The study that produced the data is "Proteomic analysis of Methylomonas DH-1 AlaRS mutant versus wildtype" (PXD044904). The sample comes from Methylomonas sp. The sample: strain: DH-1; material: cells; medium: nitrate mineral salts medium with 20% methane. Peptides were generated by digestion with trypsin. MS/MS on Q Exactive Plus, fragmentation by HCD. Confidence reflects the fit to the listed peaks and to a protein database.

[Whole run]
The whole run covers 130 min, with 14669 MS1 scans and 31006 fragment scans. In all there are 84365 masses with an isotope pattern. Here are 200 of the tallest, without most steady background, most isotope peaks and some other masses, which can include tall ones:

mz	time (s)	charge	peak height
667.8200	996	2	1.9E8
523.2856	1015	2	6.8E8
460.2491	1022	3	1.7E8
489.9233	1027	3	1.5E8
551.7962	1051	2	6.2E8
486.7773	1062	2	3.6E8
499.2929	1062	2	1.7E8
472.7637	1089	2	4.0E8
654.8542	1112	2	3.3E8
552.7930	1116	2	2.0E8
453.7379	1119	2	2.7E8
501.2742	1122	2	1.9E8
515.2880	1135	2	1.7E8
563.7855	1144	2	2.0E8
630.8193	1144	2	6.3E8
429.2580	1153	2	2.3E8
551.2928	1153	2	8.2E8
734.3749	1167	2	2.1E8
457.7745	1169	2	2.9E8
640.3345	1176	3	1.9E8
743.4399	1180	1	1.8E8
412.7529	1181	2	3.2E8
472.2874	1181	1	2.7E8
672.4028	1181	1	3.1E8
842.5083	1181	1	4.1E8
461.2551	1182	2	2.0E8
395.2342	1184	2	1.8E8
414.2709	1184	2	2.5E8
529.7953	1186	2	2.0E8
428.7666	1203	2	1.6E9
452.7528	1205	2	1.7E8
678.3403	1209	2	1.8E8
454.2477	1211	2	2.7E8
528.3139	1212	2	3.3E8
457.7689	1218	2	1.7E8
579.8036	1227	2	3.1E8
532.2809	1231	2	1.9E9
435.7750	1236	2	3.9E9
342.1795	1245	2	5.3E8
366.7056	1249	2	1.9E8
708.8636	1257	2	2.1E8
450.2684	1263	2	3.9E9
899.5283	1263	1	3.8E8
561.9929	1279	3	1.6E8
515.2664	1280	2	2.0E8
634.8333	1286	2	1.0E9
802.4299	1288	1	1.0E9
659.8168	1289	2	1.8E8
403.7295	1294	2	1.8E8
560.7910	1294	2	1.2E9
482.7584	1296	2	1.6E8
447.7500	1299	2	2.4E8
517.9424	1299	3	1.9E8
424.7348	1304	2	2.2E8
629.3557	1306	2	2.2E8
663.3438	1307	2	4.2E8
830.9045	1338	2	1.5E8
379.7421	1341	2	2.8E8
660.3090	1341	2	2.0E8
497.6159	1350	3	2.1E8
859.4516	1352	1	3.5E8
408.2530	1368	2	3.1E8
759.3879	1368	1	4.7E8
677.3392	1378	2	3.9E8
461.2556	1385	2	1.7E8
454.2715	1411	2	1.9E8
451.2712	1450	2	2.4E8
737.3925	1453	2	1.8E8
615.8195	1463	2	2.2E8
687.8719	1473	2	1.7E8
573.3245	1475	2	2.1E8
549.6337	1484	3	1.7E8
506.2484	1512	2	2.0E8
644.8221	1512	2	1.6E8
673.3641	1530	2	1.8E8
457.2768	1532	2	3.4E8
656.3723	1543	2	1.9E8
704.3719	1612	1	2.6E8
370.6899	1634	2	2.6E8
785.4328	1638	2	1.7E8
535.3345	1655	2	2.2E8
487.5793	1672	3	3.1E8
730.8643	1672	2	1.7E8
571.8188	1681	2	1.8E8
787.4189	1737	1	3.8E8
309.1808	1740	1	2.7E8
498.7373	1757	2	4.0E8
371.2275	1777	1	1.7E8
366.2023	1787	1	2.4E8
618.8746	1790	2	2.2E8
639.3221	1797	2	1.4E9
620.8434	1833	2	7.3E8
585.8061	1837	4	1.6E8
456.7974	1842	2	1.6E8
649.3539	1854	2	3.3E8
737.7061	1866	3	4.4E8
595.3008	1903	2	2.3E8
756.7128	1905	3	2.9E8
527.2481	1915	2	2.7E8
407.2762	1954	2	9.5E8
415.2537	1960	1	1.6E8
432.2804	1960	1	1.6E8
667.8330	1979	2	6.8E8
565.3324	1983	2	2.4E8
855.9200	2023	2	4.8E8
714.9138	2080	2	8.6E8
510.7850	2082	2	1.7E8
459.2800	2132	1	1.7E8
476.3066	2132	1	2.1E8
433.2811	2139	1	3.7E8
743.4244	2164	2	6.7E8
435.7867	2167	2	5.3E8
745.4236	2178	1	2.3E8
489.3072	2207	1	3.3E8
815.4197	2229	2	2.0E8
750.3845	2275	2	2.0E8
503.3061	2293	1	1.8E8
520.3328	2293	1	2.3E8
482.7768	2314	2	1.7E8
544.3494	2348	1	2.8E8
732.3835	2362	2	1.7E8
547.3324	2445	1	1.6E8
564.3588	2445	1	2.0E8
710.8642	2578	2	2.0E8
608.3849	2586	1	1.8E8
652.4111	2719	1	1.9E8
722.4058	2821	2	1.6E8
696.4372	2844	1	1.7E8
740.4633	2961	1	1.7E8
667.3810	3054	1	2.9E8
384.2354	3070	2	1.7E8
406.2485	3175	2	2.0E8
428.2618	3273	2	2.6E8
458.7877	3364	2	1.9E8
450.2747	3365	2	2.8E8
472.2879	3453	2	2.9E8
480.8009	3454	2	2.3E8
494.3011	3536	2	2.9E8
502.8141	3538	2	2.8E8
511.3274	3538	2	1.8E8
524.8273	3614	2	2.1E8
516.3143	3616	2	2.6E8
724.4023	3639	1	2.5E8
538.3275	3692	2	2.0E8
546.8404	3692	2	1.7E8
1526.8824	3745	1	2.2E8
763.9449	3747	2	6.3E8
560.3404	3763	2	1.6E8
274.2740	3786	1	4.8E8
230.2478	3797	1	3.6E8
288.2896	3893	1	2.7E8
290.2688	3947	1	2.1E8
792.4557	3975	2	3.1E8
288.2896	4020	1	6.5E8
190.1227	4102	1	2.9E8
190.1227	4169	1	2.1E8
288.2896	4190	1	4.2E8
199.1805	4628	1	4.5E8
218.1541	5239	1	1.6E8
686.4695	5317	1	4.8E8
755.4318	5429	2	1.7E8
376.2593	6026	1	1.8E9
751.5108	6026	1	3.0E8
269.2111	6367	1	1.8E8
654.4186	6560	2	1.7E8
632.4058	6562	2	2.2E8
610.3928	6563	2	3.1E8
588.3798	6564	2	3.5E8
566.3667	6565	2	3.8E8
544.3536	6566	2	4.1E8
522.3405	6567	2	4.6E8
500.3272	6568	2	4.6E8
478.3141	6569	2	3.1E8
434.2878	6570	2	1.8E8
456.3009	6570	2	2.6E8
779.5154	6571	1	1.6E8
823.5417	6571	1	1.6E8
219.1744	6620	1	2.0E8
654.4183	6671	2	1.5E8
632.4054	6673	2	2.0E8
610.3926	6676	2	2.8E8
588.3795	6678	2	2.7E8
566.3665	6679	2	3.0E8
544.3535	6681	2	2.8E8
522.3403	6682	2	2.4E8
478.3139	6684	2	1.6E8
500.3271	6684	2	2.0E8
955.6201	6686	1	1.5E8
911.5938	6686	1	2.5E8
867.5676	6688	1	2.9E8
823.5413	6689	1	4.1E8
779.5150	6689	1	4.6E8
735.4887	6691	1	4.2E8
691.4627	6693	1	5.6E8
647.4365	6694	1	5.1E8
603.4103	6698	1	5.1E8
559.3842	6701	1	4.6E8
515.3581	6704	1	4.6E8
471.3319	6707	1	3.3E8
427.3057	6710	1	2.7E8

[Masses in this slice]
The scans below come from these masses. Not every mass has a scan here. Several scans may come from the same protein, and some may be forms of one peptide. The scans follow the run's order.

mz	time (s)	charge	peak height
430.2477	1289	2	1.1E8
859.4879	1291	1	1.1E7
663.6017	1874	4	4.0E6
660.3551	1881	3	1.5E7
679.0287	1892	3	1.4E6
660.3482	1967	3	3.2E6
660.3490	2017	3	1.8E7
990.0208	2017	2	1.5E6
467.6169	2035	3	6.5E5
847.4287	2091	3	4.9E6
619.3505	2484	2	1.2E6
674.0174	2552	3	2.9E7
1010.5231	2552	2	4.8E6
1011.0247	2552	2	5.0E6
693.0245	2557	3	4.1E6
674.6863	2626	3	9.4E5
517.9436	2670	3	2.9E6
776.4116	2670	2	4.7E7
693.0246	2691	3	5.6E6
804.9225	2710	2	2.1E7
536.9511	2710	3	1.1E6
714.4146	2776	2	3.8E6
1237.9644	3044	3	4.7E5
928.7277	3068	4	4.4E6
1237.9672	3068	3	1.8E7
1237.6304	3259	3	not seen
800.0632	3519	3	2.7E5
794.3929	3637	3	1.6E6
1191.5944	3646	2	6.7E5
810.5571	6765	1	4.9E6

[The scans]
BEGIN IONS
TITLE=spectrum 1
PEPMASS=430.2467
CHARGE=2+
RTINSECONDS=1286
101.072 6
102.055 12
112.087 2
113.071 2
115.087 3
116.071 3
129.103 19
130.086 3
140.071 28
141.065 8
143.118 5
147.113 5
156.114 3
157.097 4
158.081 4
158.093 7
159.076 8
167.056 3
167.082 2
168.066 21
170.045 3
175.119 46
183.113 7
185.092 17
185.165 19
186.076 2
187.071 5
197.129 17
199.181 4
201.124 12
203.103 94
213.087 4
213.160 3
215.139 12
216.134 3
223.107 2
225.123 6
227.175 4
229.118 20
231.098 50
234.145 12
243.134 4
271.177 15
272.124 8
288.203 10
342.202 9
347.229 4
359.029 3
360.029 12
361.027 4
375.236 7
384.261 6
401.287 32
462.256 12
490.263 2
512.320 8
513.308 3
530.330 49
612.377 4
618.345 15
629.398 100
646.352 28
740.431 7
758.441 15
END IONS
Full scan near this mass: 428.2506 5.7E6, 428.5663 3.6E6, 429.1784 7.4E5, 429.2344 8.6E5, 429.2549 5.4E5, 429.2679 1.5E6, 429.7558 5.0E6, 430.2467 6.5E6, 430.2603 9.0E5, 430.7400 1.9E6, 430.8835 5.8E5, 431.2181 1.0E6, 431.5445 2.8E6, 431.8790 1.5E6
Candidate: TEVELLR (very high)
Peak identities: 629.398 y5, 203.103 a2, 231.098 b2, 530.330 y4, 175.119 y1, 401.287 y3, 229.118 int. EV, 271.177 y2-NH3, 758.441 y6, 102.055 immonium E, 215.139 int. EL-CO, 201.124 int. EV-CO, 288.203 y2, 342.202 int. VEL, 512.320 y4-H2O, 740.431 y6-H2O, 158.093 y1-NH3, 384.261 y3-NH3, 225.123 int. EL-H2O, 227.175 int. LL, 243.134 int. EL, 213.087 b2-H2O, 199.181 int. LL-CO, 612.377 y5-NH3, 513.308 y4-NH3, 112.087 immonium R-NH3

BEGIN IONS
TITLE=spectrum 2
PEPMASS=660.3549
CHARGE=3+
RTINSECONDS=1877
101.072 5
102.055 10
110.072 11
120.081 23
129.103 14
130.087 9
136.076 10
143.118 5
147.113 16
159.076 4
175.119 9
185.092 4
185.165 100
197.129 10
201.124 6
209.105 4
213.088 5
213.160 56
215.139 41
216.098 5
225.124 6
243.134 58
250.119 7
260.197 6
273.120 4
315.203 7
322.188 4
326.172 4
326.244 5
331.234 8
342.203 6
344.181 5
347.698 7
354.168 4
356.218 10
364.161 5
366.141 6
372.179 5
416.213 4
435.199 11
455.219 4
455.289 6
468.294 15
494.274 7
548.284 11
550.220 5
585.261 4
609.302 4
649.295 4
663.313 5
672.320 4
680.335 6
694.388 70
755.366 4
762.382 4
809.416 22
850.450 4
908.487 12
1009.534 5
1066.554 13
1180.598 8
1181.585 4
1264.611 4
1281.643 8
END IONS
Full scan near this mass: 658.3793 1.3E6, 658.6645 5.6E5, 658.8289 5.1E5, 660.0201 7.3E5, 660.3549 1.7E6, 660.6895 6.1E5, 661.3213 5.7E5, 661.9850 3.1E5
Candidate: LVIELETNGTVDPEHAIK selected as M+1 (very high)
Peak identities: 185.165 a2, 694.388 y6, 243.134 int. IE, 213.160 b2, 215.139 int. IE-CO, 809.416 y7, 147.113 y1, 468.294 y4, 129.103 y1-H2O, 1066.554 y10, 908.487 y8, 548.284 int. PEHAI, 435.199 int. PEHA, 110.072 immonium H, 356.218 int. IEL, 102.055 immonium E, 130.087 y1-NH3, 1180.598 y11, 1281.643 y12, 331.234 y3, 347.698 y6 2+, 225.124 int. IE-H2O, 260.197 y2, 455.289 b4, 342.203 int. VIE, 201.124 int. TV, 216.098 int. TN, 326.244 b3, 364.161 int. PEH, 372.179 int. ELE, 213.088 int. DP, 1009.534 y9, 344.181 int. LET, 762.382 y14 2+, 209.105 int. HA, 159.076 int. GT, 1264.611 y12-NH3, 273.120 int. TNG, 326.172 int. LET-H2O, 354.168 int. ELE-H2O, 185.092 int. DP-CO, 322.188 int. HAI

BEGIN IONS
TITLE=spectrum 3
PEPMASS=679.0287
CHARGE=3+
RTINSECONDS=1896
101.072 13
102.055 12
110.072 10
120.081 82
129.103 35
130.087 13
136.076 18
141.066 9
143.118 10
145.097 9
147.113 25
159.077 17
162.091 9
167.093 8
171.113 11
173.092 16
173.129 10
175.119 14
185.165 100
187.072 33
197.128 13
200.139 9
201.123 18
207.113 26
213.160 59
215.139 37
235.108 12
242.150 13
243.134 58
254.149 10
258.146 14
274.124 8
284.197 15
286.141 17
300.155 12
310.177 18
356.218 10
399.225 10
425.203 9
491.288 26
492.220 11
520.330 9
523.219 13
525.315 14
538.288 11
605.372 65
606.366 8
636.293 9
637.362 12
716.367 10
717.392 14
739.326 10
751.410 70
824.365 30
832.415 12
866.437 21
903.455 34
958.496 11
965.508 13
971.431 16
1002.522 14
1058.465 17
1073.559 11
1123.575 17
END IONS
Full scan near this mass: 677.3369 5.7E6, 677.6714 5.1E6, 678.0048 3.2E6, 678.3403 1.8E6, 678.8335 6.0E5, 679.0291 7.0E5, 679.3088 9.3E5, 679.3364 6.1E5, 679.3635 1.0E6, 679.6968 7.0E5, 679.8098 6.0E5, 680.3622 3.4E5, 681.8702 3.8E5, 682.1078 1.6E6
Candidate: LVIELETNGTVDPEH(cam)AIK (low)
Peak identities: 185.165 a2, 751.410 y6, 213.160 b2, 129.103 y1-H2O, 903.455 y16-NH3 2+, 147.113 y1, 866.437 y7, 1123.575 y10, 525.315 y4, 258.146 int. GTV, 130.087 y1-NH3, 965.508 y8, 102.055 immonium E, 492.220 int. PEH(cam)A, 356.218 int. IEL, 110.072 immonium H

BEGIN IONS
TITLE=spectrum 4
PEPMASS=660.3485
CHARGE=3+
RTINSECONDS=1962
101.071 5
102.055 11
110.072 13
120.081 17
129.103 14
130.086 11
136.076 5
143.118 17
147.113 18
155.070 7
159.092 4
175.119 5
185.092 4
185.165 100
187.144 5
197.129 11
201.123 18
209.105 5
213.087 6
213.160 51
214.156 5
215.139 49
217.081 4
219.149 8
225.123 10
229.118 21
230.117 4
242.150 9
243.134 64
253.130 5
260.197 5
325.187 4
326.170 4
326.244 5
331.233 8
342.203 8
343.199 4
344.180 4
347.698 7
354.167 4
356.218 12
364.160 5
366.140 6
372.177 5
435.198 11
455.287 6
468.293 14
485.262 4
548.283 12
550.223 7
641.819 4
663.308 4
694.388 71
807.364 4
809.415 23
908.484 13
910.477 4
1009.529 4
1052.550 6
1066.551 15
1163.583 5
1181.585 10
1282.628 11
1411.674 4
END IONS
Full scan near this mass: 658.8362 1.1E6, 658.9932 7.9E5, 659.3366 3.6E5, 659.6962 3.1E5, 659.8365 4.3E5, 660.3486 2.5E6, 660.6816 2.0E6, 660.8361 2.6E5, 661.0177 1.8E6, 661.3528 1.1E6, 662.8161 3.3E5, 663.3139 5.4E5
Candidate: LVIELETN(deam)GTVDPEHAIK (very high)
Peak identities: 185.165 a2, 694.388 y6, 243.134 int. IE, 213.160 b2, 215.139 int. IE-CO, 809.415 y7, 201.123 int. TV, 147.113 y1, 1066.551 y10, 468.293 y4, 129.103 y1-H2O, 110.072 immonium H, 908.484 y8, 548.283 int. PEHAI, 356.218 int. IEL, 1282.628 y12, 435.198 int. PEHA, 130.086 y1-NH3, 102.055 immonium E, 1181.585 y11, 225.123 int. IE-H2O, 342.203 int. VIE, 331.233 y3, 347.698 y6 2+, 213.087 int. DP, 455.287 b4, 364.160 int. PEH, 372.177 int. ELE, 326.244 b3, 260.197 y2, 209.105 int. HA, 1009.529 y9, 326.170 int. LET-H2O, 185.092 int. DP-CO, 344.180 int. LET, 1411.674 y13, 354.167 int. ELE-H2O, 485.262 int. IELE, 641.819 y12 2+, 217.081 int. TN(deam)

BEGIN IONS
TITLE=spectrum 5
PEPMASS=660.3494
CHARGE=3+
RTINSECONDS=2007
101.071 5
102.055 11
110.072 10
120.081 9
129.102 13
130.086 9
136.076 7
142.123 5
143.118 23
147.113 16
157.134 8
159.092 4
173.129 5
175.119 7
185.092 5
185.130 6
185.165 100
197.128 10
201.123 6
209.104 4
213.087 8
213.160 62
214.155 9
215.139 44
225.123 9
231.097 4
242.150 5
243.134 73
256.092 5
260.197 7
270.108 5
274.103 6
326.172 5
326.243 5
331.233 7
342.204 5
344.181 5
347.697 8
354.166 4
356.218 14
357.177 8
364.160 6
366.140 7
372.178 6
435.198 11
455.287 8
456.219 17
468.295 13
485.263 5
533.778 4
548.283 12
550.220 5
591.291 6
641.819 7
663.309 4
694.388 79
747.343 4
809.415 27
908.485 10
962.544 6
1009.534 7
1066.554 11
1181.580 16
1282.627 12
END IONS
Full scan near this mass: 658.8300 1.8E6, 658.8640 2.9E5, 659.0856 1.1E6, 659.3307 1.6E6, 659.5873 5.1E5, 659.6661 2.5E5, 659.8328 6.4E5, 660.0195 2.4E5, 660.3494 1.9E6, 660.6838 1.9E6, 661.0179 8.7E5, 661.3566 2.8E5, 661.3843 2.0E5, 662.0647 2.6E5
Same precursor as scan 4. Recurring here: scan 4's y6 2+, y7, y8, y9, y10, y11, y12 and y12 2+.
Candidate: LVIELETN(deam)GTVDPEHAIK (very high)
Peak identities: 185.165 a2, 694.388 y6, 243.134 int. IE, 213.160 b2, 215.139 int. IE-CO, 809.415 y7, 147.113 y1, 1181.580 y11, 356.218 int. IEL, 468.295 y4, 129.102 y1-H2O, 548.283 int. PEHAI, 1282.627 y12, 102.055 immonium E, 1066.554 y10, 435.198 int. PEHA, 908.485 y8, 110.072 immonium H, 130.086 y1-NH3, 225.123 int. IE-H2O, 455.287 b4, 157.134 int. AI-CO, 347.697 y6 2+, 213.087 int. DP, 331.233 y3, 1009.534 y9, 260.197 y2, 641.819 y12 2+, 201.123 int. TV, 591.291 y11 2+, 185.130 int. AI, 372.178 int. ELE, 364.160 int. PEH, 274.103 int. TN(deam)G, 326.172 int. LET-H2O, 173.129 int. TV-CO, 344.181 int. LET, 342.204 int. VIE, 485.263 int. IELE, 326.243 b3, 185.092 int. DP-CO, 256.092 int. TN(deam)G-H2O, 231.097 int. ET, 209.104 int. HA, 354.166 int. ELE-H2O, 533.778 y10 2+

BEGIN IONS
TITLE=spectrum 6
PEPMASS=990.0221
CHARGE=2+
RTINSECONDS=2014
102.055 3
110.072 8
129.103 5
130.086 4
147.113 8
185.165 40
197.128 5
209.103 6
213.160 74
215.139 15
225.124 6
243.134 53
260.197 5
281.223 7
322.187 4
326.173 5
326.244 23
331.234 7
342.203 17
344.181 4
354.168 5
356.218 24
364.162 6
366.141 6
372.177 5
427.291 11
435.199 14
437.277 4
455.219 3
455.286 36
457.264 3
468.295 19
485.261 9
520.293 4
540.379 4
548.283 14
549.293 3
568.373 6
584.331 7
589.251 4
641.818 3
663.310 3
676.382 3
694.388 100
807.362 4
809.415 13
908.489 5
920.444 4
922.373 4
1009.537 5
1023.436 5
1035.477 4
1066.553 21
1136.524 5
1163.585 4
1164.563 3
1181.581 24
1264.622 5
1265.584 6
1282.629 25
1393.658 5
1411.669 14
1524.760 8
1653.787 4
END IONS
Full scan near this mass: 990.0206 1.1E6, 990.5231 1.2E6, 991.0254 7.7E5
The same neutral mass as scan 5, at another charge and at about the same time. The peaks in common include scan 5's y6, y7, y8, y9, y10, y11, y12 and y12 2+.
Candidate: LVIELETN(deam)GTVDPEHAIK (very high)
Peak identities: 694.388 y6, 213.160 b2, 243.134 int. IE, 185.165 a2, 455.286 b4, 1282.629 y12, 356.218 int. IEL, 1181.581 y11, 326.244 b3, 1066.553 y10, 468.295 y4, 342.203 int. VIE, 215.139 int. IE-CO, 548.283 int. PEHAI, 435.199 int. PEHA, 1411.669 y13, 809.415 y7, 427.291 a4, 485.261 int. IELE, 147.113 y1, 1524.760 y14, 110.072 immonium H, 331.234 y3, 225.124 int. IE-H2O, 568.373 b5, 364.162 int. PEH, 209.103 int. HA, 1393.658 y13-H2O, 908.489 y8, 1009.537 y9, 372.177 int. ELE, 129.103 y1-H2O, 1264.622 y12-H2O, 260.197 y2, 354.168 int. ELE-H2O, 326.173 int. LET-H2O, 130.086 y1-NH3, 437.277 b4-H2O, 322.187 int. HAI, 540.379 a5, 344.181 int. LET, 1653.787 y15, 676.382 y6-H2O, 1164.563 y11-NH3, 102.055 immonium E, 641.818 y12 2+

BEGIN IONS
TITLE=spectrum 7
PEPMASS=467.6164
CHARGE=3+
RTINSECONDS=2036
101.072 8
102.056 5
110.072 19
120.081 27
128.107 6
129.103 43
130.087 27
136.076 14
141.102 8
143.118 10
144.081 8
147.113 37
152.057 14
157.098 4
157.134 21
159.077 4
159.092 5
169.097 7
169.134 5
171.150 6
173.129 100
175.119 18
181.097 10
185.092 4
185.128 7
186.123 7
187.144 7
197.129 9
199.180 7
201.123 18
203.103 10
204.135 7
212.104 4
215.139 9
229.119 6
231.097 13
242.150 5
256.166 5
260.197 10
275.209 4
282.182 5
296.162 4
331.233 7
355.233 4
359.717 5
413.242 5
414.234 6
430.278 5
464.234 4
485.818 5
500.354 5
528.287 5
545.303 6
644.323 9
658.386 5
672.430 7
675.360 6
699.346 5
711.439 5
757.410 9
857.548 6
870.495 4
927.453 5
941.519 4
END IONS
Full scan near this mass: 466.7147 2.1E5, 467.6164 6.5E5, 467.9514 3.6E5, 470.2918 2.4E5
Candidate: SLTEIK(cam)DILAIK (moderate); alternatively SLTEIKD(cam)ILAIK (very low)
Peak identities, taking the likeliest candidate: 173.129 a2, 129.103 y1-H2O, 147.113 y1, 130.087 y1-NH3, 201.123 b2, 260.197 y2, 672.430 y6, 331.233 y3, 857.548 y7, 414.234 int. IK(cam)D, 413.242 int. DILA, 102.056 immonium E, 485.818 y8 2+

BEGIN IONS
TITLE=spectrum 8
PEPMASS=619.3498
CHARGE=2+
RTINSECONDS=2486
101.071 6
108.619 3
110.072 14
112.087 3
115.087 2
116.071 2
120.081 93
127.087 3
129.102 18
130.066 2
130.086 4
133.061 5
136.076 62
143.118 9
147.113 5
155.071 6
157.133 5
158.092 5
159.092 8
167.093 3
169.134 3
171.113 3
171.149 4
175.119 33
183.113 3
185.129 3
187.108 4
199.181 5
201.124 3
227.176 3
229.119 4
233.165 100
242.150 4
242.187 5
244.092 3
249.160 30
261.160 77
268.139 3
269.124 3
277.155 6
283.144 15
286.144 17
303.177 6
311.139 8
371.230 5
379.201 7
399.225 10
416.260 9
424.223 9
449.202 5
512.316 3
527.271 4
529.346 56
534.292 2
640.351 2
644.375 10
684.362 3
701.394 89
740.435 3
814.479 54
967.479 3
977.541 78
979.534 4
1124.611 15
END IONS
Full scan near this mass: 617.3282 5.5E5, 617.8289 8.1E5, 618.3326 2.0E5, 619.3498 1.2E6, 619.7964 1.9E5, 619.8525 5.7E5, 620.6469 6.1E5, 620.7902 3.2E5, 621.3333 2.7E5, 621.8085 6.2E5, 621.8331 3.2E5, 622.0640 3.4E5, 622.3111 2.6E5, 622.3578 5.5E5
Candidate: IFYIGDLIQR (very high)
Peak identities: 233.165 a2, 120.081 immonium F, 701.394 y6, 977.541 y8, 261.160 b2, 136.076 immonium Y, 529.346 y4, 814.479 y7, 175.119 y1, 249.160 int. YI-CO, 283.144 int. FY-CO, 1124.611 y9, 644.375 y5, 399.225 int. IGDL, 143.118 int. IG-CO, 416.260 y3, 424.223 b3, 311.139 int. FY, 303.177 y2, 277.155 int. YI, 101.071 immonium Q, 449.202 int. YIGD, 199.181 int. LI-CO, 158.092 y1-NH3, 242.150 int. IQ, 229.119 int. DL, 227.176 int. LI, 512.316 y4-NH3, 112.087 immonium R-NH3, 201.124 int. DL-CO, 684.362 y6-NH3, 171.113 int. IG

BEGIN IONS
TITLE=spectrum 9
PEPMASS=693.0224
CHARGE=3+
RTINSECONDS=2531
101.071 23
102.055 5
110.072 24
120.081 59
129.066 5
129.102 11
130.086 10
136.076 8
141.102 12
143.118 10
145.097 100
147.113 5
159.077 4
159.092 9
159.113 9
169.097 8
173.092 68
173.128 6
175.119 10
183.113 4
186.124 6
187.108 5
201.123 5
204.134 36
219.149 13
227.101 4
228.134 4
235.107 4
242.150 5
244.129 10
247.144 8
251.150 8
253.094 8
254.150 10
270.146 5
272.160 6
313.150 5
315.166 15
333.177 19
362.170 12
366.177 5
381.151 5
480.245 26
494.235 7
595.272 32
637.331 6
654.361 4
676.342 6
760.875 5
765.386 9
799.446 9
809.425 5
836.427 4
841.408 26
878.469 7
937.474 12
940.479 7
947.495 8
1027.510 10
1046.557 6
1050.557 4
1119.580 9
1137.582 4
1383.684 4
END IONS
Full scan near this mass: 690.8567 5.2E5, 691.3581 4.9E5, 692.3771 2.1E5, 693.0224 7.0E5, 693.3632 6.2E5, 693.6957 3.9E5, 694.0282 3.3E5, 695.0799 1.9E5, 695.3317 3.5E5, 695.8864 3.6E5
Candidate: TAASILHDQLSVFVDFE(cam)K (moderate); alternatively TAASILHDQLSVFVDFEK(cam) (very low)
Peak identities, taking the likeliest candidate: 145.097 a2, 173.092 b2, 120.081 immonium F, 595.272 y4, 480.245 y3, 841.408 y6, 110.072 immonium H, 101.071 immonium Q, 333.177 y2, 315.166 y2-H2O, 219.149 int. VF-CO, 937.474 b9, 362.170 int. FVD, 129.102 y1-H2O, 1027.510 y8, 130.086 y1-NH3, 254.150 int. ASI-H2O, 244.129 b3, 1119.580 b11-H2O, 159.113 int. SV-CO, 253.094 int. HD, 169.097 int. SV-H2O, 251.150 int. LH, 247.144 int. VF, 940.479 y7, 494.235 int. LHDQ, 173.128 int. SI-CO, 272.160 int. ASI, 147.113 y1, 381.151 int. HDQ, 201.123 int. SI, 187.108 int. SV, 313.150 b4-H2O, 242.150 int. QL, 760.875 y12 2+, 366.177 int. LHD, 1383.684 y11, 183.113 int. SI-H2O, 1050.557 b10, 159.077 int. AS, 1137.582 b11

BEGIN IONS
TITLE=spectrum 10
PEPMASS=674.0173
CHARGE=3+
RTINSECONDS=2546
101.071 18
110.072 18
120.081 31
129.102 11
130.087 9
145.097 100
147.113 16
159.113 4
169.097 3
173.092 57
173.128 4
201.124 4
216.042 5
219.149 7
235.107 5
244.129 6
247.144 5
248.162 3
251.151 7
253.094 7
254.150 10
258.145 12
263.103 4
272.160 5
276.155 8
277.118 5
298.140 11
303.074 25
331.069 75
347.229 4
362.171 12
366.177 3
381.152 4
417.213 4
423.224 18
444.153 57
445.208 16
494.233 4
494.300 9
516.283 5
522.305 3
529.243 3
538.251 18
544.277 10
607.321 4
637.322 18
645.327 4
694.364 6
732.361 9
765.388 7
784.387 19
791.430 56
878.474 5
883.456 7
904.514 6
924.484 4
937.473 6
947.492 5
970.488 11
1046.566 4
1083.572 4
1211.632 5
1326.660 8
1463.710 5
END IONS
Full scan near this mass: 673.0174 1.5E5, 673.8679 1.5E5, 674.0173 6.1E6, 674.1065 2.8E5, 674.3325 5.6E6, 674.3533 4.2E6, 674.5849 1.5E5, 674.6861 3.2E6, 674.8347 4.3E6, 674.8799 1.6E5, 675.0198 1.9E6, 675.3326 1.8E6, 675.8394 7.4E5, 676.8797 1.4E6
Candidate: TAASILHDQLSVFVDFEK (very high)
Peak identities: 145.097 a2, 173.092 b2, 120.081 immonium F, 784.387 y6, 110.072 immonium H, 538.251 y4, 423.224 y3, 637.322 y5, 101.071 immonium Q, 147.113 y1, 362.171 int. FVD, 258.145 y2-H2O, 129.102 y1-H2O, 970.488 y8, 254.150 int. ASI-H2O, 732.361 y12 2+, 130.087 y1-NH3, 1326.660 y11, 276.155 y2, 251.151 int. LH, 219.149 int. VF-CO, 253.094 int. HD, 883.456 y7, 937.473 b9, 244.129 b3, 1463.710 y12, 247.144 int. VF, 1211.632 y10, 272.160 int. ASI, 235.107 int. DF-CO, 277.118 int. FE, 494.233 int. LHDQ, 381.152 int. HDQ, 201.124 int. SI, 1083.572 y9, 924.484 y16 2+, 263.103 int. DF, 173.128 int. SI-CO, 366.177 int. LHD

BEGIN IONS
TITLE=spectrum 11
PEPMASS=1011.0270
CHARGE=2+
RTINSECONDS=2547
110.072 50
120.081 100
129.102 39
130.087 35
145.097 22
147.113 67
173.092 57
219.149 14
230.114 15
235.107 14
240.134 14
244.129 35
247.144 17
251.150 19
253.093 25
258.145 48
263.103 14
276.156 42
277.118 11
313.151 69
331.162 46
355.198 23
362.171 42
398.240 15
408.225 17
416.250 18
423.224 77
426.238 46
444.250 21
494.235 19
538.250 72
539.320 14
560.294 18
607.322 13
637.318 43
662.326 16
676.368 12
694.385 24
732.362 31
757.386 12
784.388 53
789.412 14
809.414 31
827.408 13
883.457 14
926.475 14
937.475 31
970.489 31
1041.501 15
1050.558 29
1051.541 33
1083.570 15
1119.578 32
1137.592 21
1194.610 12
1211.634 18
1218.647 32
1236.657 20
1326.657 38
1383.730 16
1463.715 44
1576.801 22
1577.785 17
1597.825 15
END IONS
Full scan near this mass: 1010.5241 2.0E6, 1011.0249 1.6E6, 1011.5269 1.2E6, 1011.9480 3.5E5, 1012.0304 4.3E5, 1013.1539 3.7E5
Candidate: TAASILHDQLSVFVDFEK selected as M+1 (very high)
Peak identities: 120.081 immonium F, 423.224 y3, 538.250 y4, 313.151 b4-H2O, 147.113 y1, 173.092 b2, 784.388 y6, 110.072 immonium H, 258.145 y2-H2O, 426.238 b5-H2O, 331.162 b4, 1463.715 y12, 637.318 y5, 362.171 int. FVD, 276.156 y2, 129.102 y1-H2O, 1326.657 y11, 130.087 y1-NH3, 244.129 b3, 1119.578 b11-H2O, 1218.647 b12-H2O, 937.475 b9, 970.489 y8, 809.414 b8, 732.362 y12 2+, 1050.558 b10, 253.093 int. HD, 694.385 b7, 1576.801 y13, 145.097 a2, 444.250 b5, 1137.592 b11, 1236.657 b12, 251.150 int. LH, 494.235 int. LHDQ, 560.294 b11-H2O 2+, 1211.634 y10, 416.250 a5, 247.144 int. VF, 1383.730 b13, 1597.825 b15, 230.114 int. AAS, 1083.570 y9, 263.103 int. DF, 235.107 int. DF-CO, 539.320 b6-H2O, 883.457 y7, 219.149 int. VF-CO, 1194.610 y10-NH3, 277.118 int. FE

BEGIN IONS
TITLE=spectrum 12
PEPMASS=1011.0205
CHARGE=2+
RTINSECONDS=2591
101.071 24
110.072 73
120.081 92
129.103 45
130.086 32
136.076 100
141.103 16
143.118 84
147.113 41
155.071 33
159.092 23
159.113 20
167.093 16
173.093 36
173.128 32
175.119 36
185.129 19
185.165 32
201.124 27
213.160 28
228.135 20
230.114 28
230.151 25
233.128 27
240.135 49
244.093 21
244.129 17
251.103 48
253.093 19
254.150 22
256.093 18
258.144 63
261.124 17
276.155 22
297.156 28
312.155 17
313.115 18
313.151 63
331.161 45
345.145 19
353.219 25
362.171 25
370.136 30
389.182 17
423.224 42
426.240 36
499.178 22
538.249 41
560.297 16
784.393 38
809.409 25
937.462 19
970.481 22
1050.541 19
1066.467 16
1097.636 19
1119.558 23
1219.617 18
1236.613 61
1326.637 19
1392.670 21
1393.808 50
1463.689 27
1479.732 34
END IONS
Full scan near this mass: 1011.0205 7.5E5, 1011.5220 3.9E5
Candidate: TAASILHDQLSVFVDFEK selected as M+1 (very high)
Peak identities: 120.081 immonium F, 110.072 immonium H, 313.151 b4-H2O, 258.144 y2-H2O, 129.103 y1-H2O, 331.161 b4, 423.224 y3, 538.249 y4, 147.113 y1, 784.393 y6, 173.093 b2, 426.240 b5-H2O, 173.128 int. SI-CO, 130.086 y1-NH3, 230.114 int. AAS, 201.124 int. SI, 1463.689 y12, 809.409 b8, 362.171 int. FVD, 101.071 immonium Q, 1119.558 b11-H2O, 970.481 y8, 276.155 y2, 244.093 int. DQ, 253.093 int. HD, 937.462 b9, 1326.637 y11, 1050.541 b10, 1219.617 b12-NH3, 244.129 b3, 560.297 b11-H2O 2+

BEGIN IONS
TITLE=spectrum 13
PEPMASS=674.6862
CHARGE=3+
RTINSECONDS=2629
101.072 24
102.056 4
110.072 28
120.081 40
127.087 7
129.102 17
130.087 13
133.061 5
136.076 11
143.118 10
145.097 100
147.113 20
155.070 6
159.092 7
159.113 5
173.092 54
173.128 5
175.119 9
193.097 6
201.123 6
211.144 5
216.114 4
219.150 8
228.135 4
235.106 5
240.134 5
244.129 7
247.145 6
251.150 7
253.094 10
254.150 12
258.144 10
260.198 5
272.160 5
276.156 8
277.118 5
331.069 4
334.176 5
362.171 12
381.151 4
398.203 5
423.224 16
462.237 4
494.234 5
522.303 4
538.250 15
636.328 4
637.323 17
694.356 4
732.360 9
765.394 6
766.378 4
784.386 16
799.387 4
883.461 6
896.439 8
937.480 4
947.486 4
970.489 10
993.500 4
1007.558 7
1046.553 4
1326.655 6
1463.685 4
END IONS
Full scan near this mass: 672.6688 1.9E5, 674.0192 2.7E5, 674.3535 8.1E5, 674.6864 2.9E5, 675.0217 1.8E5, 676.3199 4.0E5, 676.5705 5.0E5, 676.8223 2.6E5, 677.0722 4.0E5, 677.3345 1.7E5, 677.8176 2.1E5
Candidate: TAASILHDQLSVFVDFEK selected as M+2 (very high)
Peak identities: 145.097 a2, 173.092 b2, 120.081 immonium F, 110.072 immonium H, 101.072 immonium Q, 147.113 y1, 129.102 y1-H2O, 637.323 y5, 784.386 y6, 423.224 y3, 538.250 y4, 130.087 y1-NH3, 254.150 int. ASI-H2O, 362.171 int. FVD, 253.094 int. HD, 258.144 y2-H2O, 970.489 y8, 732.360 y12 2+, 276.156 y2, 219.150 int. VF-CO, 251.150 int. LH, 244.129 b3, 247.145 int. VF, 201.123 int. SI, 1326.655 y11, 883.461 y7, 272.160 int. ASI, 173.128 int. SI-CO, 277.118 int. FE, 334.176 int. SVF, 494.234 int. LHDQ, 381.151 int. HDQ, 937.480 b9, 766.378 y6-H2O, 102.056 immonium E

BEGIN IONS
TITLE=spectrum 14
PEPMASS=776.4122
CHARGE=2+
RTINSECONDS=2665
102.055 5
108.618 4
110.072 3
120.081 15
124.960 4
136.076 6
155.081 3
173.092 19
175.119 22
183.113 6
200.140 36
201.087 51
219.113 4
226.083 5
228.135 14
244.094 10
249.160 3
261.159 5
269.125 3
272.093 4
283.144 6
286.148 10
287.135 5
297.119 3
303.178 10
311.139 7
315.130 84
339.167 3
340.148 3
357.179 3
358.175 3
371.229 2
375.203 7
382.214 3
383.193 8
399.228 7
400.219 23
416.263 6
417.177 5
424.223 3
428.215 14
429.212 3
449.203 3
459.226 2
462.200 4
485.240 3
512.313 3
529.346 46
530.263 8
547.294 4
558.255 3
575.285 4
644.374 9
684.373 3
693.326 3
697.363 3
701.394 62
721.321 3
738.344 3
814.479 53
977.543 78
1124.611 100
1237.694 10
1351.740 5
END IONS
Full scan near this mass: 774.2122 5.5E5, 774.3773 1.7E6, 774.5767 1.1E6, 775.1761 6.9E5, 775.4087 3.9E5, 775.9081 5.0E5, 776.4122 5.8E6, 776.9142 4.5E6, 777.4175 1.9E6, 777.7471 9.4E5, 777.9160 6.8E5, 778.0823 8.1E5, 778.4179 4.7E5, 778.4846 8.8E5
Compared with scan 8, the neutral mass is about 314.12 Da heavier. Recurring here: scan 8's y2, y3, y4, y5, y6, y7, y8 and y9. Shifted by that mass: that scan's b2 to 575.285 (b5 here), b3 to 738.344 (b6 here).
Candidate: AENIFYIGDLIQR (very high)
Peak identities: 1124.611 y9, 315.130 b3, 977.543 y8, 701.394 y6, 814.479 y7, 201.087 b2, 529.346 y4, 200.140 int. NI-CO, 400.219 a4, 175.119 y1, 173.092 a2, 120.081 immonium F, 428.215 b4, 228.135 int. NI, 1237.694 y10, 286.148 y2-NH3, 244.094 int. EN, 303.178 y2, 644.374 y5, 375.203 int. NIF, 311.139 int. FY, 416.263 y3, 283.144 int. FY-CO, 136.076 immonium Y, 102.055 immonium E, 261.159 int. IF, 287.135 a3, 1351.740 y11, 226.083 int. EN-H2O, 575.285 b5, 297.119 b3-H2O, 357.179 int. ENI, 558.255 b5-NH3, 449.203 int. YIGD, 339.167 int. ENI-H2O, 424.223 int. IFY, 721.321 b6-NH3, 738.344 b6, 684.373 y6-NH3

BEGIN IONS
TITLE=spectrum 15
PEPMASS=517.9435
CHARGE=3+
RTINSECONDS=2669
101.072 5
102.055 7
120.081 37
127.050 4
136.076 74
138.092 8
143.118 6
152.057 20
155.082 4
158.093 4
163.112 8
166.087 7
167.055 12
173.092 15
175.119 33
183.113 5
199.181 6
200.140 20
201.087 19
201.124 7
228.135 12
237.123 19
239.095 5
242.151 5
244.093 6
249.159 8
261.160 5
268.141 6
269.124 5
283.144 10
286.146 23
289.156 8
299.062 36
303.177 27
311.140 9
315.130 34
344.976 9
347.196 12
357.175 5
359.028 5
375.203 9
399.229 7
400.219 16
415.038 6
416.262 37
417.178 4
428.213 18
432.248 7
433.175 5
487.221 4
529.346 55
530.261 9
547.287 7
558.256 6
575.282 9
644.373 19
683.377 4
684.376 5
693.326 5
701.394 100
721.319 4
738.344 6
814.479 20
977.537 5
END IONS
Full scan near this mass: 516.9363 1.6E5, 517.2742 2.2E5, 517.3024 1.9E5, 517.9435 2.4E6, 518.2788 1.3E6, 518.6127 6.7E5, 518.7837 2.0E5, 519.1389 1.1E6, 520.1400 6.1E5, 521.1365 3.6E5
Same neutral mass as scan 14, in a different charge state and at about the same time. Recurring here: scan 14's y1, y2, y3, y4, y5, y6, y7 and y8.
Candidate: AENIFYIGDLIQR (very high)
Peak identities: 701.394 y6, 136.076 immonium Y, 529.346 y4, 120.081 immonium F, 416.262 y3, 315.130 b3, 175.119 y1, 303.177 y2, 200.140 int. NI-CO, 814.479 y7, 644.373 y5, 201.087 b2, 428.213 b4, 400.219 a4, 173.092 a2, 228.135 int. NI, 283.144 int. FY-CO, 575.282 b5, 375.203 int. NIF, 311.140 int. FY, 102.055 immonium E, 547.287 a5, 738.344 b6, 244.093 int. EN, 558.256 b5-NH3, 977.537 y8, 357.175 int. ENI, 101.072 immonium Q, 242.151 int. IQ, 261.160 int. IF, 158.093 y1-NH3, 683.377 y6-H2O, 721.319 b6-NH3

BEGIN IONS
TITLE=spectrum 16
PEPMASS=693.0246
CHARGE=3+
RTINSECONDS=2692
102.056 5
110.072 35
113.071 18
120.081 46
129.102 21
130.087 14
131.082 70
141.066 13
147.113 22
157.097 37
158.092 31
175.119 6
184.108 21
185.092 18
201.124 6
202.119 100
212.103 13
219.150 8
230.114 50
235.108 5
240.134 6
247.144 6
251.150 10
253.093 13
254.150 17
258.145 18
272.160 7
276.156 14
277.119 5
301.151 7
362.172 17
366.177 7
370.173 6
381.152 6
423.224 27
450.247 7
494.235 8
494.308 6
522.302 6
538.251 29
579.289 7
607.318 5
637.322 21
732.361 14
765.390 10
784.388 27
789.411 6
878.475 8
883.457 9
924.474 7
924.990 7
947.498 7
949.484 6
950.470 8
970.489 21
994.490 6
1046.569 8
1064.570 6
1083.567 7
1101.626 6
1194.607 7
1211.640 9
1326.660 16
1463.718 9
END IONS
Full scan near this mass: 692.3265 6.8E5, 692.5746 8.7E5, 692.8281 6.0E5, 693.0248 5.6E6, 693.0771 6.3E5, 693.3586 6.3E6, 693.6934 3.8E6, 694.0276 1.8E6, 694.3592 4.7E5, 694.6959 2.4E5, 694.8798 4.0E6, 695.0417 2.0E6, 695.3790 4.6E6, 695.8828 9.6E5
Against scan 10, this peptide measures about 57.02 Da heavier. Shared peaks include scan 10's y7, y8, y9, y10, y11, y12, y12 2+ and y16 2+. Shifted by that mass: that scan's b2 to 230.114, b3 to 301.151, b9 to 994.490.
Candidate: (cam)-TAASILHDQLSVFVDFEK (moderate)
Peak identities: 202.119 a2, 131.082 a1, 230.114 b2, 120.081 immonium F, 110.072 immonium H, 538.251 y4, 423.224 y3, 784.388 y6, 147.113 y1, 637.322 y5, 970.489 y8, 129.102 y1-H2O, 258.145 y2-H2O, 254.150 int. ASI-H2O, 362.172 int. FVD, 1326.660 y11, 732.361 y12 2+, 276.156 y2, 130.087 y1-NH3, 253.093 int. HD, 212.103 b2-H2O, 251.150 int. LH, 1463.718 y12, 883.457 y7, 1211.640 y10, 219.150 int. VF-CO, 494.235 int. LHDQ, 272.160 int. ASI, 1194.607 b11, 1083.567 y9, 301.151 b3, 366.177 int. LHD, 924.474 y16 2+, 381.152 int. HDQ, 247.144 int. VF, 994.490 b9, 201.124 int. SI, 370.173 b4-H2O, 277.119 int. FE, 102.056 immonium E

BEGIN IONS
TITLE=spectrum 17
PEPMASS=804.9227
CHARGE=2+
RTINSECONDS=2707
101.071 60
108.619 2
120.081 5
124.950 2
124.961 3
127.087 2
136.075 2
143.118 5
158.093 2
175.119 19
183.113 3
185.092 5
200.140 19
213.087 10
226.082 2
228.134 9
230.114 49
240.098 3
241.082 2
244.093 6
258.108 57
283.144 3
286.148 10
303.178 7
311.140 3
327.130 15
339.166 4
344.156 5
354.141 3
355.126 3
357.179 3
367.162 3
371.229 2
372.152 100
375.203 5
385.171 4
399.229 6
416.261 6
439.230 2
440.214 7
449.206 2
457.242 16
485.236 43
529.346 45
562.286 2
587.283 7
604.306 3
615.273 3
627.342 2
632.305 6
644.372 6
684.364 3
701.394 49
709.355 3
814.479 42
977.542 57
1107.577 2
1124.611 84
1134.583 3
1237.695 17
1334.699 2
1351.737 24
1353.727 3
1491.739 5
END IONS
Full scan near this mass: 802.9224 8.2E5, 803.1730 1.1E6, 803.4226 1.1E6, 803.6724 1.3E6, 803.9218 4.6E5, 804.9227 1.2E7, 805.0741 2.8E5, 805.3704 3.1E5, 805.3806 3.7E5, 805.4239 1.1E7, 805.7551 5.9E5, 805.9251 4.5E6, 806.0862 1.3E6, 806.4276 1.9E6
Compared with scan 14, this peptide measures about 57.02 Da heavier. Recurring here: that scan's y4, y5, y6, y7, y8, y9, y10 and y11. Moved by the same mass: that scan's b2 to 258.108, b3 to 372.152, b4 to 485.236, b5 to 632.305.
Candidate: (cam)-AENIFYIGDLIQR (moderate); alternatively AE(cam)NIFYIGDLIQR (very low)
Peak identities, taking the likeliest candidate: 372.152 b3, 1124.611 y9, 101.071 a1, 977.542 y8, 258.108 b2, 701.394 y6, 230.114 a2, 529.346 y4, 485.236 b4, 814.479 y7, 1351.737 y11, 175.119 y1, 200.140 int. NI-CO, 1237.695 y10, 457.242 a4, 286.148 y2-NH3, 228.134 int. NI, 303.178 y2, 416.261 y3, 632.305 b5, 644.372 y5, 244.093 int. EN, 120.081 immonium F, 344.156 a3, 375.203 int. NIF, 339.166 int. ENI-H2O, 355.126 b3-NH3, 311.140 int. FY, 615.273 b5-NH3, 684.364 y6-NH3, 240.098 b2-H2O, 604.306 a5, 357.179 int. ENI, 283.144 int. FY-CO, 354.141 b3-H2O, 1107.577 y9-NH3, 158.093 y1-NH3, 449.206 int. YIGD, 226.082 int. EN-H2O, 627.342 y5-NH3, 136.075 immonium Y

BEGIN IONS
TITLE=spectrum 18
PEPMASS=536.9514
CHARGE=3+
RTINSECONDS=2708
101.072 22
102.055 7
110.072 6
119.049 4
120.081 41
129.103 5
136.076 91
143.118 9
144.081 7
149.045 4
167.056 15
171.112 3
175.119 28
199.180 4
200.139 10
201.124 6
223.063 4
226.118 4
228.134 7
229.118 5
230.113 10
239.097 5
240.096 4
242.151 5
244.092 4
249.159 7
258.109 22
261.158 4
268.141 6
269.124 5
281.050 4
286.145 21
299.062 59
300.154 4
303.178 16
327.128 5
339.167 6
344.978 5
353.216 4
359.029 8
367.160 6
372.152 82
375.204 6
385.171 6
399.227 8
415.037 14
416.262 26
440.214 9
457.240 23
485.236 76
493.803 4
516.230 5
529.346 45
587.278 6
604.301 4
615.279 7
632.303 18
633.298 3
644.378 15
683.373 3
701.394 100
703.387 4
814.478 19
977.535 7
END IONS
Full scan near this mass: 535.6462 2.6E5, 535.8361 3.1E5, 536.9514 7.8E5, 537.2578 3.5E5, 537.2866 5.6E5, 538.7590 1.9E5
Compared with scan 14, this peptide measures about 57.02 Da heavier. The peaks in common include that scan's y1, y2, y3, y4, y5, y6, y7 and y8. Shifted by that mass: that scan's b2 to 258.109, b3 to 372.152, b4 to 485.236, b5 to 632.303.
Candidate: (cam)-AENIFYIGDLIQR (moderate)
Peak identities: 701.394 y6, 136.076 immonium Y, 372.152 b3, 485.236 b4, 529.346 y4, 120.081 immonium F, 175.119 y1, 416.262 y3, 457.240 a4, 101.072 a1, 258.109 b2, 814.478 y7, 632.303 b5, 303.178 y2, 644.378 y5, 230.113 a2, 200.139 int. NI-CO, 143.118 int. IG-CO, 399.227 int. IGDL, 102.055 immonium E, 615.279 b5-NH3, 228.134 int. NI, 977.535 y8, 375.204 int. NIF, 201.124 int. DL-CO, 229.118 int. DL, 242.151 int. IQ, 240.096 b2-H2O, 261.158 int. IF, 244.092 int. EN, 171.112 int. IG

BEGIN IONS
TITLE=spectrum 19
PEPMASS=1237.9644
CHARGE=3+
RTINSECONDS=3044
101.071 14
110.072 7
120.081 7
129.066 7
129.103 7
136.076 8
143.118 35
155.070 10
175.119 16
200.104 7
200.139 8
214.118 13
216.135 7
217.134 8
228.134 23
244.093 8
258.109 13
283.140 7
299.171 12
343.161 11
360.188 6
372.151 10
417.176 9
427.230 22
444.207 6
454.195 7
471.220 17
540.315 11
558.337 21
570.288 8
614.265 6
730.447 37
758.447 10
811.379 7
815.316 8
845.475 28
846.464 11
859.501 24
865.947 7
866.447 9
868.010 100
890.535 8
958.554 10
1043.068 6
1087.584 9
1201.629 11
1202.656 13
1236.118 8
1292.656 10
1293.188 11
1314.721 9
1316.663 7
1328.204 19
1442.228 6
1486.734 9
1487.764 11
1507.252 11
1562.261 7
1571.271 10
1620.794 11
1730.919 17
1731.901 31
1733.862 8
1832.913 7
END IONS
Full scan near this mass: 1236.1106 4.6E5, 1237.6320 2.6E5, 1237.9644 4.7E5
Candidate: VNEQVQEEVAIEEESFDPVLLRPVDDLELTVR selected as M+2 (moderate); alternatively VNEQVQ(deam)EEVAIEEESFDPVLLRPVDDLELTVR selected as M+1 (very low)
Peak identities, taking the likeliest candidate: 868.010 y15 2+, 730.447 y6, 845.475 y7, 859.501 y15-NH3 2+, 1328.204 y23 2+, 471.220 b4, 175.119 y1, 101.071 immonium Q, 214.118 b2, 343.161 b3, 372.151 int. NEQ, 1236.118 y21 2+, 570.288 b5, 120.081 immonium F, 454.195 b4-NH3

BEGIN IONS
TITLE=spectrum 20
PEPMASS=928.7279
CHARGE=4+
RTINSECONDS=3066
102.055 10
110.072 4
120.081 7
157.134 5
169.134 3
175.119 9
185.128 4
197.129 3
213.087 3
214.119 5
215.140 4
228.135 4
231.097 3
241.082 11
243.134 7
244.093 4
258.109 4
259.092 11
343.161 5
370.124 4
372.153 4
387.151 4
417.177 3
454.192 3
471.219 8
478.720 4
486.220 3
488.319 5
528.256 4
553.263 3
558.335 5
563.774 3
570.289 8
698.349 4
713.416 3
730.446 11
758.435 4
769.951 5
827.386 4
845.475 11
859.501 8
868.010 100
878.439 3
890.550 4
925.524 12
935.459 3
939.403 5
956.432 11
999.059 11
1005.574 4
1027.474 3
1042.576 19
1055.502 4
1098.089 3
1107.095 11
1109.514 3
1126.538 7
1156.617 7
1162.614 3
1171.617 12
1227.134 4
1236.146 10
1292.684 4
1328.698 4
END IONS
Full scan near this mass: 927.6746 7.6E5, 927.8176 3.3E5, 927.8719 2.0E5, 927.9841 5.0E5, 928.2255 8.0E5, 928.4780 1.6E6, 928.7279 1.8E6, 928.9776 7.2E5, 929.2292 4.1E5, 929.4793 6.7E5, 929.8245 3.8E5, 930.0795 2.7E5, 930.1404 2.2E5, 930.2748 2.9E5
Candidate: VNEQVQEEVAIEEESFDPVLLRPVDDLELTVR selected as M+2 (very high)
Peak identities: 868.010 y15 2+, 1042.576 y18 2+, 1171.617 y20 2+, 925.524 y16 2+, 1107.095 y19 2+, 999.059 y17 2+, 259.092 int. EE, 956.432 b8, 241.082 int. EE-H2O, 730.446 y6, 845.475 y7, 102.055 immonium E, 1236.146 y21 2+, 175.119 y1, 859.501 y15-NH3 2+, 471.219 b4, 570.289 b5, 1126.538 b10, 120.081 immonium F, 1156.617 y10, 243.134 int. IE, 157.134 int. AI-CO, 488.319 y4, 214.119 b2, 343.161 b3, 939.403 b8-NH3, 769.951 y13 2+, 185.128 int. AI, 1055.502 b9, 258.109 int. EQ, 228.135 int. QV, 387.151 int. QEE, 215.140 int. LT, 827.386 b7, 1292.684 y22 2+, 1227.134 y21-H2O 2+, 698.349 b6, 244.093 int. NE, 372.153 int. NEQ, 197.129 int. PV, 1162.614 y20-H2O 2+, 169.134 int. PV-CO, 231.097 int. EE-CO, 1109.514 b10-NH3, 1098.089 y19-H2O 2+, 486.220 int. VQEE, 454.192 b4-NH3, 213.087 int. DP, 553.263 b5-NH3

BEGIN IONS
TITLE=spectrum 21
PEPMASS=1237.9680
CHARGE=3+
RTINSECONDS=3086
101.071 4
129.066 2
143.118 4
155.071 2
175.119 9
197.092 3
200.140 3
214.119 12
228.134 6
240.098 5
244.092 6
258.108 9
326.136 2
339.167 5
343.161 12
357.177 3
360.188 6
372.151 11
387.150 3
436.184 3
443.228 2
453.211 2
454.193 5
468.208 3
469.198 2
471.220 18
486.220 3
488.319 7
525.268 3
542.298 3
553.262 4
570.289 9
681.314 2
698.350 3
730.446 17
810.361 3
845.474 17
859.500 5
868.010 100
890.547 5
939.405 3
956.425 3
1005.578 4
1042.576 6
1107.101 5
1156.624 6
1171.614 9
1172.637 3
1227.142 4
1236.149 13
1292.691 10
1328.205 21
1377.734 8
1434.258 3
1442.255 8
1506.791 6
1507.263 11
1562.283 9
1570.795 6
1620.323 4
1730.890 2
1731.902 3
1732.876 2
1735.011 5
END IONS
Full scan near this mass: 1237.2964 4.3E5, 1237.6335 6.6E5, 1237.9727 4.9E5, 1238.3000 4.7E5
Candidate: VNEQVQEEVAIEEESFDPVLLRPVDDLELTVR selected as M+2 (very high)
Peak identities: 868.010 y15 2+, 1328.205 y23 2+, 471.220 b4, 730.446 y6, 845.474 y7, 1236.149 y21 2+, 214.119 b2, 343.161 b3, 372.151 int. NEQ, 1292.691 y22 2+, 175.119 y1, 1562.283 y27-NH3 2+, 258.108 int. EQ, 570.289 b5, 1171.614 y20 2+, 1377.734 y24 2+, 1442.255 y25 2+, 488.319 y4, 1570.795 y27 2+, 244.092 int. NE, 228.134 int. QV, 1042.576 y18 2+, 1156.624 y10, 454.193 b4-NH3, 859.500 y15-NH3 2+, 1735.011 y15, 339.167 int. EQV-H2O, 1107.101 y19 2+, 240.098 int. EQ-H2O, 101.071 immonium Q, 553.262 b5-NH3, 1227.142 y21-H2O 2+, 357.177 int. EQV, 542.298 a5, 486.220 int. VQEE, 956.425 b8, 698.350 b6, 197.092 b2-NH3, 810.361 b7-NH3, 387.150 int. QEE, 200.140 int. QV-CO, 939.405 b8-NH3, 681.314 b6-NH3, 326.136 b3-NH3, 453.211 b4-H2O, 443.228 a4

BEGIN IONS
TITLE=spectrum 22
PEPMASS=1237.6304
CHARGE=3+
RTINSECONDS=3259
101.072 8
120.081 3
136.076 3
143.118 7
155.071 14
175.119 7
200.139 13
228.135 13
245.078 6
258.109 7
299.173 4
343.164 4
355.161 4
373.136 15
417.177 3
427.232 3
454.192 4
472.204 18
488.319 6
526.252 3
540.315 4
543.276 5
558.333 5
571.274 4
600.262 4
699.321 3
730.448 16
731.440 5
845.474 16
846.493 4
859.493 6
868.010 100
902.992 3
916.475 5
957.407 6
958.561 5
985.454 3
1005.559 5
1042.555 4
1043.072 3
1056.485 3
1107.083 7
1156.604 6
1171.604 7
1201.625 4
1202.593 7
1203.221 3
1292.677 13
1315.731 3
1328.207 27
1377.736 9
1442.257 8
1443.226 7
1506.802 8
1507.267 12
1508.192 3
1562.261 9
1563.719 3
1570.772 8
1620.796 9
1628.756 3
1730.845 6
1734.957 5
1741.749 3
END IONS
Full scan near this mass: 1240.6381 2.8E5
Candidate: VNEQ(deam)VQEEVAIEEESFDPVLLRPVDDLELTVR (low); alternatively VN(deam)EQVQEEVAIEEESFDPVLLRPVDDLELTVR (low)
Peak identities, taking the likeliest candidate: 868.010 y15 2+, 1328.207 y23 2+, 472.204 b4, 730.448 y6, 845.474 y7, 373.136 int. NEQ(deam), 1292.677 y22 2+, 200.139 int. VQ-CO, 228.135 int. VQ, 1377.736 y24 2+, 1442.257 y25 2+, 101.072 immonium Q, 1107.083 y19 2+, 175.119 y1, 258.109 int. QE, 1171.604 y20 2+, 488.319 y4, 1156.604 y10, 859.493 y15-NH3 2+, 957.407 b8, 543.276 a5, 454.192 b4-H2O, 571.274 b5, 343.164 b3, 120.081 immonium F, 699.321 b6, 1056.485 b9

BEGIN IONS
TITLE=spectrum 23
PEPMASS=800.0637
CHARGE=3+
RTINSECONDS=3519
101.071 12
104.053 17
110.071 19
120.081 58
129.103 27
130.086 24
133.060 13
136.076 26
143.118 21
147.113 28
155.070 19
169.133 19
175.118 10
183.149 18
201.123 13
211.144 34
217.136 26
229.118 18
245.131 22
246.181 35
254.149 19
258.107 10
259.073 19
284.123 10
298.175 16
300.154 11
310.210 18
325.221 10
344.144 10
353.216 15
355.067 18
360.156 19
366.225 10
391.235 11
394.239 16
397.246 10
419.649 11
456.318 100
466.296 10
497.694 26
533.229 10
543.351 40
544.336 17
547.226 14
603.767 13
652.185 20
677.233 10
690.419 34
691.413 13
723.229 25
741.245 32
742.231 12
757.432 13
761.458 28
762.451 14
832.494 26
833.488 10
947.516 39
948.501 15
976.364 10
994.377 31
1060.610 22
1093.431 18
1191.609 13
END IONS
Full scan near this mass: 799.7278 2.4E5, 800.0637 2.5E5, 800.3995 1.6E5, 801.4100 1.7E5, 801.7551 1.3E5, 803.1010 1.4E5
Candidate: EM(ox)YDDAPVGVLMLDAAFSPIVK selected as M+1 (very high)
Peak identities: 456.318 y4, 120.081 immonium F, 543.351 y5, 947.516 y9, 246.181 y2, 690.419 y6, 211.144 int. PI, 741.245 b6, 994.377 b9, 761.458 y7, 147.113 y1, 129.103 y1-H2O, 136.076 immonium Y, 832.494 y8, 217.136 int. LM-CO, 723.229 b6-H2O, 130.086 y1-NH3, 1060.610 y10, 245.131 int. LM, 652.185 b5-H2O, 259.073 b2-H2O, 360.156 int. MLD, 254.149 int. PVG, 183.149 int. PI-CO, 310.210 int. PIV, 229.118 int. LD, 104.053 immonium M, 298.175 int. SPI, 353.216 int. PVGV, 201.123 int. LD-CO, 300.154 int. LDA, 976.364 b9-H2O, 397.246 int. SPIV, 284.123 int. DAP, 258.107 int. DAA

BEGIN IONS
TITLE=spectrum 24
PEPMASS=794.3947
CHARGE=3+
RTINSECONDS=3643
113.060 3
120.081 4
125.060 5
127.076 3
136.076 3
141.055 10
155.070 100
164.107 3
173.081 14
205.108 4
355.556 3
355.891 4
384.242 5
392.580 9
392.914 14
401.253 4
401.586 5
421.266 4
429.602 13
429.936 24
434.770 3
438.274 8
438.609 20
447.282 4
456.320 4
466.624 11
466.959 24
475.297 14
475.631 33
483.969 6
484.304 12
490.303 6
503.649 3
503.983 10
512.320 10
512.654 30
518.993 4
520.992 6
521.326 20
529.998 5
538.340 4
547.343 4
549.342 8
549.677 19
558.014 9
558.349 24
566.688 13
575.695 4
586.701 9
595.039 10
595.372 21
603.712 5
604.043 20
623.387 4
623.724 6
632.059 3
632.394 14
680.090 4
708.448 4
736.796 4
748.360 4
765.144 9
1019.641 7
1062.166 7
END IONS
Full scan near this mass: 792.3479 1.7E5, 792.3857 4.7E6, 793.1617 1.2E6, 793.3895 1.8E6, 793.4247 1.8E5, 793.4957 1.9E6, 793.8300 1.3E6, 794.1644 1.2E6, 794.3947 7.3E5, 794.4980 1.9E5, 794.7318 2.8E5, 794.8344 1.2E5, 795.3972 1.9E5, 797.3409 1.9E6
Candidate: EMYDDAPVGVLMLDAAFSPIVK (low); alternatively NMVEKHLRNALTALQEHDDF (very low)
Peak identities, taking the likeliest candidate: 120.081 immonium F, 456.320 y4, 136.076 immonium Y

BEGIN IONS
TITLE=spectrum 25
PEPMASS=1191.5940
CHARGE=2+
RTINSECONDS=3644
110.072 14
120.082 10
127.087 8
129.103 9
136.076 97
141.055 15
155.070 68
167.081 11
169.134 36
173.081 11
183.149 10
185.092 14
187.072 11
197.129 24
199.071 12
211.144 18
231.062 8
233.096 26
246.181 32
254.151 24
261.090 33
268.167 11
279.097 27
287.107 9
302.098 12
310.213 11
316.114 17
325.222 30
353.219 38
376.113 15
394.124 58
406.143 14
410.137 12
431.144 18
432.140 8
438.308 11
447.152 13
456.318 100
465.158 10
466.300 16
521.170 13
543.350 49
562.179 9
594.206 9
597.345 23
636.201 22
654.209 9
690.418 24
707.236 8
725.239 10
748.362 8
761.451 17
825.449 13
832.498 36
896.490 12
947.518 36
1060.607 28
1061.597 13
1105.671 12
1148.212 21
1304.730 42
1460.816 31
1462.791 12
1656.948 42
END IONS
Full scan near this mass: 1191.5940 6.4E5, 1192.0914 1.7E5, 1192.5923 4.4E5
Candidate: EMYDDAPVGVLMLDAAFSPIVK selected as M+1 (very high)
Peak identities: 456.318 y4, 136.076 immonium Y, 394.124 int. YDD, 543.350 y5, 1656.948 y16, 1304.730 y12, 353.219 int. PVGV, 832.498 y8, 947.518 y9, 169.134 int. PV-CO, 261.090 b2, 246.181 y2, 1460.816 y14, 1060.607 y10, 279.097 int. YD, 233.096 a2, 254.151 int. PVG, 197.129 int. PV, 690.418 y6, 597.345 int. PVGVLM, 636.201 b5-H2O, 211.144 int. PI, 761.451 y7, 466.300 int. PVGVL, 185.092 int. SP, 406.143 b3-H2O, 521.170 b4-H2O, 302.098 int. DDA, 410.137 int. MYD, 310.213 int. PIV, 268.167 int. APV, 187.072 int. DA, 167.081 int. SP-H2O, 438.308 y4-H2O, 183.149 int. PI-CO, 725.239 b6, 465.158 int. YDDA, 120.082 immonium F, 129.103 y1-H2O, 654.209 b5, 707.236 b6-H2O, 231.062 int. DD

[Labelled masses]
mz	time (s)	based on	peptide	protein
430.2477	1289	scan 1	TEVELLR	rpoA
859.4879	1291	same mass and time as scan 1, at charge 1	TEVELLR	rpoA
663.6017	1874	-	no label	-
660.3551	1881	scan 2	LVIELETNGTVDPEHAIK selected as M+1	rpoA
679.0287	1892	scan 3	LVIELETNGTVDPEH(cam)AIK (only a guess)	rpoA, if the peptide is right
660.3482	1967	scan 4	LVIELETN(deam)GTVDPEHAIK	rpoA
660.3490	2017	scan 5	LVIELETN(deam)GTVDPEHAIK	rpoA
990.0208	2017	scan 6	LVIELETN(deam)GTVDPEHAIK	rpoA
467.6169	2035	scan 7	SLTEIK(cam)DILAIK (site uncertain)	rpoA
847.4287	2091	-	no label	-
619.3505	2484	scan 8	IFYIGDLIQR	rpoA
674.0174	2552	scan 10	TAASILHDQLSVFVDFEK	rpoA
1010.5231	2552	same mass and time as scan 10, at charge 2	TAASILHDQLSVFVDFEK	rpoA
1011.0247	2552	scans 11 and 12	TAASILHDQLSVFVDFEK selected as M+1	rpoA
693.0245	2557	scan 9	TAASILHDQLSVFVDFE(cam)K (uncertain)	rpoA, if the peptide is right
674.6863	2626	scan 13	TAASILHDQLSVFVDFEK selected as M+2	rpoA
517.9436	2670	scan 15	AENIFYIGDLIQR	rpoA
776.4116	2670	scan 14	AENIFYIGDLIQR	rpoA
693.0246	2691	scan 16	(cam)-TAASILHDQLSVFVDFEK (uncertain)	rpoA, if the peptide is right
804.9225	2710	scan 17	(cam)-AENIFYIGDLIQR (uncertain)	rpoA, if the peptide is right
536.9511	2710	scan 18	(cam)-AENIFYIGDLIQR (uncertain)	rpoA, if the peptide is right
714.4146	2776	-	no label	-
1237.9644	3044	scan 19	VNEQVQEEVAIEEESFDPVLLRPVDDLELTVR selected as M+2 (uncertain)	rpoA
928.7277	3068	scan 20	VNEQVQEEVAIEEESFDPVLLRPVDDLELTVR selected as M+2	rpoA
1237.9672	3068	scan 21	VNEQVQEEVAIEEESFDPVLLRPVDDLELTVR selected as M+2	rpoA
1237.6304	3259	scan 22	VNEQ(deam)VQEEVAIEEESFDPVLLRPVDDLELTVR (site uncertain)	rpoA
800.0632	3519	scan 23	EM(ox)YDDAPVGVLMLDAAFSPIVK selected as M+1	rpoA
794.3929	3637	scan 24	EMYDDAPVGVLMLDAAFSPIVK (uncertain)	rpoA, if the peptide is right
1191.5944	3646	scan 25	EMYDDAPVGVLMLDAAFSPIVK selected as M+1	rpoA
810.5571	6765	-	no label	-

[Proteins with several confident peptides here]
- Scans 1, 2, 4, 5, 6, 7, 8, 10, 11, 12, 13, 14, 15, 19, 20, 21, 22, 23 and 25: 8 peptides of DNA-directed RNA polymerase subunit alpha (rpoA, A0A291INK6, Methylomonas koyamae). These scans cover residues 159-180, 199-266, 273-292 and 300-311 of its 335 residues. Scans 3, 9, 16, 17, 18 and 24 may belong here too.